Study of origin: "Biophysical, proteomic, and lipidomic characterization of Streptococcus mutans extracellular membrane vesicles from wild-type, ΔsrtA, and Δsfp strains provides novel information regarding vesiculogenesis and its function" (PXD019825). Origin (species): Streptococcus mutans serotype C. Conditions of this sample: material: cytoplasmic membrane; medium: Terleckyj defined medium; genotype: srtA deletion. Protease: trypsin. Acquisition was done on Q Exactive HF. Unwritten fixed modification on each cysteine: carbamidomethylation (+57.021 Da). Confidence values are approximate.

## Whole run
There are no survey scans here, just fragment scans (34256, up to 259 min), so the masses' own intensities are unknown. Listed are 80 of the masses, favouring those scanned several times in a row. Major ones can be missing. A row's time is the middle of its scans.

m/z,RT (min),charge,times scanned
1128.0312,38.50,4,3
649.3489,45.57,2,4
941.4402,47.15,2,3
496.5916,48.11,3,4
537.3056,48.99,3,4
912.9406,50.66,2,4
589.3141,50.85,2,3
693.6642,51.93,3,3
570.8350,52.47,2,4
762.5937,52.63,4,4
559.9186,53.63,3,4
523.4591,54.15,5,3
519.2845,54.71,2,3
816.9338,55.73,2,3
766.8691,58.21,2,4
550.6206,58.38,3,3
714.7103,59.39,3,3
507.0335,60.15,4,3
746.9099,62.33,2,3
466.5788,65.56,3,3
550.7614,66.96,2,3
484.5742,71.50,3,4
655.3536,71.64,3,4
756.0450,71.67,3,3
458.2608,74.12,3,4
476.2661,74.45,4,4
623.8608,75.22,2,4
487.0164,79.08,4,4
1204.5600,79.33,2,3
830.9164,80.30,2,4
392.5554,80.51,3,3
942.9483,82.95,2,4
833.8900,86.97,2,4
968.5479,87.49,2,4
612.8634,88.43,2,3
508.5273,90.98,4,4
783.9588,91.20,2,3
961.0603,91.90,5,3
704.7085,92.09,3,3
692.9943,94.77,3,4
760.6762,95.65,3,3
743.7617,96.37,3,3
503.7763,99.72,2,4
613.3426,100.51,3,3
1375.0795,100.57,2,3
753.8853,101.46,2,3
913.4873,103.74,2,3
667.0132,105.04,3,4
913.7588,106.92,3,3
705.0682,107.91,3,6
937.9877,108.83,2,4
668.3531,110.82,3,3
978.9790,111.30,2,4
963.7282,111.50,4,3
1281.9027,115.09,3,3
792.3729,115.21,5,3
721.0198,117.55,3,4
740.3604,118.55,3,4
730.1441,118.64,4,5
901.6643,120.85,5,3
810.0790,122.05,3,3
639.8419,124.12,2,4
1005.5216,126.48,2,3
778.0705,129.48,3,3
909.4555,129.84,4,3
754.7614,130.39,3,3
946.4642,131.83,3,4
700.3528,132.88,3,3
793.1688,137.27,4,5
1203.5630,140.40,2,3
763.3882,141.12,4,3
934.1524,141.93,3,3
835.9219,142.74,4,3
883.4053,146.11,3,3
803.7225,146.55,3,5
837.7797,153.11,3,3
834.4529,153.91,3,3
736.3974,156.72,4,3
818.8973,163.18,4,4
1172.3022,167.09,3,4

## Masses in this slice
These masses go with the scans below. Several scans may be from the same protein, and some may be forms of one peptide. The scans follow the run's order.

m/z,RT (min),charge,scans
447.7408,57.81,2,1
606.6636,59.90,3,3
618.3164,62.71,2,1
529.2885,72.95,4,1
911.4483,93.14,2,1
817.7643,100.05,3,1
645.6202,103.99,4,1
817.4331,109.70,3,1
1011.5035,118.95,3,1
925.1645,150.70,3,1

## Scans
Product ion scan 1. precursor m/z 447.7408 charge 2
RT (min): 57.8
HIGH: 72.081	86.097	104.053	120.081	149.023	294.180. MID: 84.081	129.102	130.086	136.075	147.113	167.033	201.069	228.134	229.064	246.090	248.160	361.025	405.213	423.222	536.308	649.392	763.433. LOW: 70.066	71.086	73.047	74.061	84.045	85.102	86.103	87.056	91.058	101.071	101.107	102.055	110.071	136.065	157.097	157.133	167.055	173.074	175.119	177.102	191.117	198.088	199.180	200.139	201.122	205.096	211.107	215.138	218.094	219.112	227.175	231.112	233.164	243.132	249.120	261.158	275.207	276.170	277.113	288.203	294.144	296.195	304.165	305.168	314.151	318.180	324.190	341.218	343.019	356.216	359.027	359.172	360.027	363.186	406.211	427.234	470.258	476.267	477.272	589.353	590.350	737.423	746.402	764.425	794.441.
Top hit: MNIIEFK
Certainty: 99%
Annotated peaks: immonium E-H2O at 84.05 | immonium K-NH3 at 84.08 | immonium L/I at 86.10 | immonium N at 87.06 | immonium K at 101.11 | immonium E at 102.06 | immonium M at 104.05 | immonium F at 120.08 | y1-H2O at 129.10 | y1-NH3 at 130.09 | y1 at 147.11 | int II-CO at 199.18 | int NI-CO at 200.14 | int IE-CO at 215.14 | a2 at 218.09 | int II at 227.18 | int NI at 228.13 | b2-NH3 at 229.06 | int IE at 243.13 | b2 at 246.09 | y2-H2O at 276.17 | y2 at 294.18 | int NII at 341.22 | int IIE at 356.22 | b3 at 359.17 | y3-H2O at 405.21 | y3 at 423.22 | int NIIE at 470.26 | y4 at 536.31 | y5 at 649.39 | y6-NH3 at 746.40 | y6 at 763.43
Probably co-isolated: VGFLLDTK (2+), giving b2 at 157.10 | y2 at 248.16 | b3 at 304.17 | y3 at 363.19 | y4 at 476.27 | y5 at 589.35

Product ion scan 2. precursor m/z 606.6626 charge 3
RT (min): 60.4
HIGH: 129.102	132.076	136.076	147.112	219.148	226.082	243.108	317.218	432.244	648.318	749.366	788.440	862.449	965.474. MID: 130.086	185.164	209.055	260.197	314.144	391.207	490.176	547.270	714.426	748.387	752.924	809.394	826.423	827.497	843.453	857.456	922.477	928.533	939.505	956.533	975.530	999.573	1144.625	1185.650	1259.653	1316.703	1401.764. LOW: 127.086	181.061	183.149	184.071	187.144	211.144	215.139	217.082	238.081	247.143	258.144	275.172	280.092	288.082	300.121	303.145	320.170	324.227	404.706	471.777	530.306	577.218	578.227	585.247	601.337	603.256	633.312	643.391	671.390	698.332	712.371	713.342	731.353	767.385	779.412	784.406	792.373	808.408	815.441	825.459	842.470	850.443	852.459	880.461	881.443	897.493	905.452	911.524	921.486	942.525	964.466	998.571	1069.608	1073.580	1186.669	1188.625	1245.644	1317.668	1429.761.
Top hit: no confident match

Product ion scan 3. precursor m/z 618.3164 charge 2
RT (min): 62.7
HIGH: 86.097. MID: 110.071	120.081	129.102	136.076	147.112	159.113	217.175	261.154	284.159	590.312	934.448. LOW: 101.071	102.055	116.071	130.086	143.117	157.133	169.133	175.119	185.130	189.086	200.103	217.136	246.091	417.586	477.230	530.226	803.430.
Top hit: STIMNVLTDNK
Certainty: 99%
Annotated peaks: immonium L/I at 86.10 | y1-H2O at 129.10 | y1-NH3 at 130.09 | y1 at 147.11 | b2 at 189.09 | int MN at 246.09 | y2 at 261.15 | b3-H2O at 284.16 | y4 at 477.23 | b5-NH3 at 530.23 | y5 at 590.31 | y7 at 803.43 | y8 at 934.45

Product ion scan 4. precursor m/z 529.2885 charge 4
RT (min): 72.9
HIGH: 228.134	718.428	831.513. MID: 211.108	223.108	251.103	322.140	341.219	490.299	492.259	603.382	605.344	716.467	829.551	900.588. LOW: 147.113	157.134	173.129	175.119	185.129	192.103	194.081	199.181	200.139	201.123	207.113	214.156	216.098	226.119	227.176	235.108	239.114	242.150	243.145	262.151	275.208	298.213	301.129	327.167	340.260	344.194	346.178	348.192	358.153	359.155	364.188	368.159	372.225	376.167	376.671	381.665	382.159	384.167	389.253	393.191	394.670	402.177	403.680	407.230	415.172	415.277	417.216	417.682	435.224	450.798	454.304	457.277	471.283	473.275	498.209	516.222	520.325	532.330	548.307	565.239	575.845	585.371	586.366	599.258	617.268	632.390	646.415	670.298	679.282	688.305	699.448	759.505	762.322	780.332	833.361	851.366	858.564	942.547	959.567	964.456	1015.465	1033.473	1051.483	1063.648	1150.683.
Top hit: NLLNAGFKEGFDHINLRR
Certainty: 60%
Annotated peaks: y1 at 175.12 | a2 at 200.14 | b2-NH3 at 211.11 | b2 at 228.13 | b3 at 341.22
Probably co-isolated: VQLILVMSR (2+), giving y2 at 262.15 | y3 at 393.19 | b4 at 454.30 | y4 at 492.26 | y5 at 605.34 | y6 at 718.43 | y7 at 831.51 | y8 at 959.57

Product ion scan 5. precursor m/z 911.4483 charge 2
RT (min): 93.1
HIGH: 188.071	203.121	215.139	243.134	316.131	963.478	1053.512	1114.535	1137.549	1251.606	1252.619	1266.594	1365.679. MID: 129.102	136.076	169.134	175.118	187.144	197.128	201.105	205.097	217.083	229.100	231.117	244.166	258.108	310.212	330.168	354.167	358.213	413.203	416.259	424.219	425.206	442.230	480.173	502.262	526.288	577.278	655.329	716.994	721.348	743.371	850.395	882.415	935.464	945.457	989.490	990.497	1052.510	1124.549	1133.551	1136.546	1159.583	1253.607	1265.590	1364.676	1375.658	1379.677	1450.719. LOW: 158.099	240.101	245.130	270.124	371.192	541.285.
Top hit: IEYNSDKIPVSELEW
Certainty: 90%
Annotated peaks: immonium Y at 136.08 | y1 at 205.10 | a2 at 215.14 | b2 at 243.13 | int IPV at 310.21 | y2-H2O at 316.13 | int SEL at 330.17 | int PVSE at 413.20 | int YNSD at 480.17 | int PVSEL at 526.29 | int PVSELE at 655.33 | b7 at 850.40 | b8 at 963.48

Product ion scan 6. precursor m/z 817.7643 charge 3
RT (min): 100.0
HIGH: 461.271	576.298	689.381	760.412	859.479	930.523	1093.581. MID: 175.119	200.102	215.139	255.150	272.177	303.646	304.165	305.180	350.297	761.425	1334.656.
Top hit: QKELIEDAQGFVYAVAIN[+0.9840]GVTGK
Certainty: 90%
Annotated peaks: int AQ at 200.10 | int GFV at 304.17 | y3 at 305.18 | y5 at 461.27 | y6 at 576.30 | y7 at 689.38 | y8 at 760.41 | y9 at 859.48 | y10 at 930.52 | y11 at 1093.58

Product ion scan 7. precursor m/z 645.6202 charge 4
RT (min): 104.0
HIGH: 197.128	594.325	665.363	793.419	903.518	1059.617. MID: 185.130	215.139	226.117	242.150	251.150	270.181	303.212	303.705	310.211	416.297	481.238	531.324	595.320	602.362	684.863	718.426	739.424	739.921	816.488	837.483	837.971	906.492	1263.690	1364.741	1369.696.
Top hit: HLTEIAQIPVLTGFGVSTLADIKR
Certainty: 99%
Annotated peaks: int IA at 185.13 | int PV at 197.13 | int LT at 215.14 | int QI at 242.15 | b2 at 251.15 | y2 at 303.21 | int IPV at 310.21 | y3 at 416.30 | b4 at 481.24 | y4 at 531.32 | b5 at 594.33 | y5 at 602.36 | b6 at 665.36 | y14^2 at 739.42 | y14^2 M+1 at 739.92 | b7 at 793.42 | y7 at 816.49 | y16^2 at 837.48 | y8 at 903.52 | b8 at 906.49 | y10 at 1059.62 | y12 at 1263.69 | y13 at 1364.74

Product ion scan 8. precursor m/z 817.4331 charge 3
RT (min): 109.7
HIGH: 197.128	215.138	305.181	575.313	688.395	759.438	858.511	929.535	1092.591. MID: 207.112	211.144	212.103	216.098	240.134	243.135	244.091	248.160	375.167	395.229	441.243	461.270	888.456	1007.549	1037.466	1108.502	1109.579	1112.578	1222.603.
Relative to scan 6, this peptide measures about 0.99 Da lighter. Recurring here: that scan's y3 and y5. Shifted by that mass: that scan's y6 to 575.31, y7 to 688.40, y10 to 929.54, y11 to 1092.59.
Top hit: QKELIEDAQGFVYAVAINGVTGK
Certainty: 90%
Annotated peaks: int EL-CO at 215.14 | b2-NH3 at 240.13 | int EL at 243.14 | y3 at 305.18 | y5 at 461.27 | y6 at 575.31 | y7 at 688.40 | y8 at 759.44 | y9 at 858.51 | y10 at 929.54 | y11 at 1092.59 | b10 at 1112.58

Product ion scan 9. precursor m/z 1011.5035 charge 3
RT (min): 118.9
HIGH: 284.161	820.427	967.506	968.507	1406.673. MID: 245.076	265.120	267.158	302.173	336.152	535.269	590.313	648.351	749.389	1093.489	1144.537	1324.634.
Top hit: STIMNVLTDNKQYEADELFATLDATTK
Certainty: 60%
Annotated peaks: int DE at 245.08 | b3-H2O at 284.16 | b3 at 302.17 | y5 at 535.27 | y6 at 648.35 | y7 at 749.39 | y8 at 820.43 | y9 at 967.51 | y9 M+1 at 968.51 | y12 at 1324.63

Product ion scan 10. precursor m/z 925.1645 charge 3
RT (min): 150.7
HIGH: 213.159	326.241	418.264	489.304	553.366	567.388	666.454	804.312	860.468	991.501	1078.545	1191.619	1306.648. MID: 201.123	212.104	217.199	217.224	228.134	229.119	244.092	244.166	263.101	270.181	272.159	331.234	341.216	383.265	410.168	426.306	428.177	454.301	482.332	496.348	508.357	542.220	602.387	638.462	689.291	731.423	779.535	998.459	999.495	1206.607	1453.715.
Top hit: VILIGVALPNSENFDLSMEELASLAK
Certainty: 99%
Annotated peaks: y2-NH3 at 201.12 | int PN at 212.10 | b2 at 213.16 | int GVA at 228.13 | int DL at 229.12 | int EN at 244.09 | int FD at 263.10 | int IGV at 270.18 | int LAS at 272.16 | b3 at 326.24 | y3 at 331.23 | int IGVA at 341.22 | int LIGV at 383.27 | y4 at 418.26 | int PNSE at 428.18 | y5 at 489.30 | b5 at 496.35 | int PNSEN at 542.22 | y6 at 602.39 | b7 at 666.45 | int PNSENF at 689.29 | y7 at 731.42 | b8 at 779.54 | y8 at 860.47 | y9 at 991.50 | y10 at 1078.55 | y11 at 1191.62 | y12 at 1306.65 | y13 at 1453.72

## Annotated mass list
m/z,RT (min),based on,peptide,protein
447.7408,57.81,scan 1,MNIIEFK,ABC transporter ATP-binding protein (Q8CM14)
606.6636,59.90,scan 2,unknown,-
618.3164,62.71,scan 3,STIMNVLTDNK,hflX
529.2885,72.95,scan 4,NLLNAGFKEGFDHINLRR (uncertain),"hlyX, if the peptide is right"
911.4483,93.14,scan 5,IEYNSDKIPVSELEW,ABC transporter ATP-binding protein (Q8CM14)
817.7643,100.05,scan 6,QKELIEDAQGFVYAVAIN[+0.9840]GVTGK,a variant or close relative of trpA
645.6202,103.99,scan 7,HLTEIAQIPVLTGFGVSTLADIKR,trpA
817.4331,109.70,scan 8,QKELIEDAQGFVYAVAINGVTGK,a variant or close relative of trpA
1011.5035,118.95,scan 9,STIMNVLTDNKQYEADELFATLDATTK (uncertain),"hflX, if the peptide is right"
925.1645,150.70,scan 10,VILIGVALPNSENFDLSMEELASLAK,hflX

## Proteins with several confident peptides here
- Scans 1 and 5: 2 peptides of ABC transporter ATP-binding protein (SMU_1348c, Q8CM14). These scans cover residues 1-7 and 219-233 of its 233 residues.
- Scans 3 and 10: 2 peptides of GTPase HflX (hflX, A0AAX1K311). These scans cover residues 11-36 and 212-222 of its 415 residues. Scan 9 may belong here too.
- Scans 6, 7 and 8: 2 peptides of Tryptophan synthase alpha chain (trpA, Q8DVF2) or of its close relatives.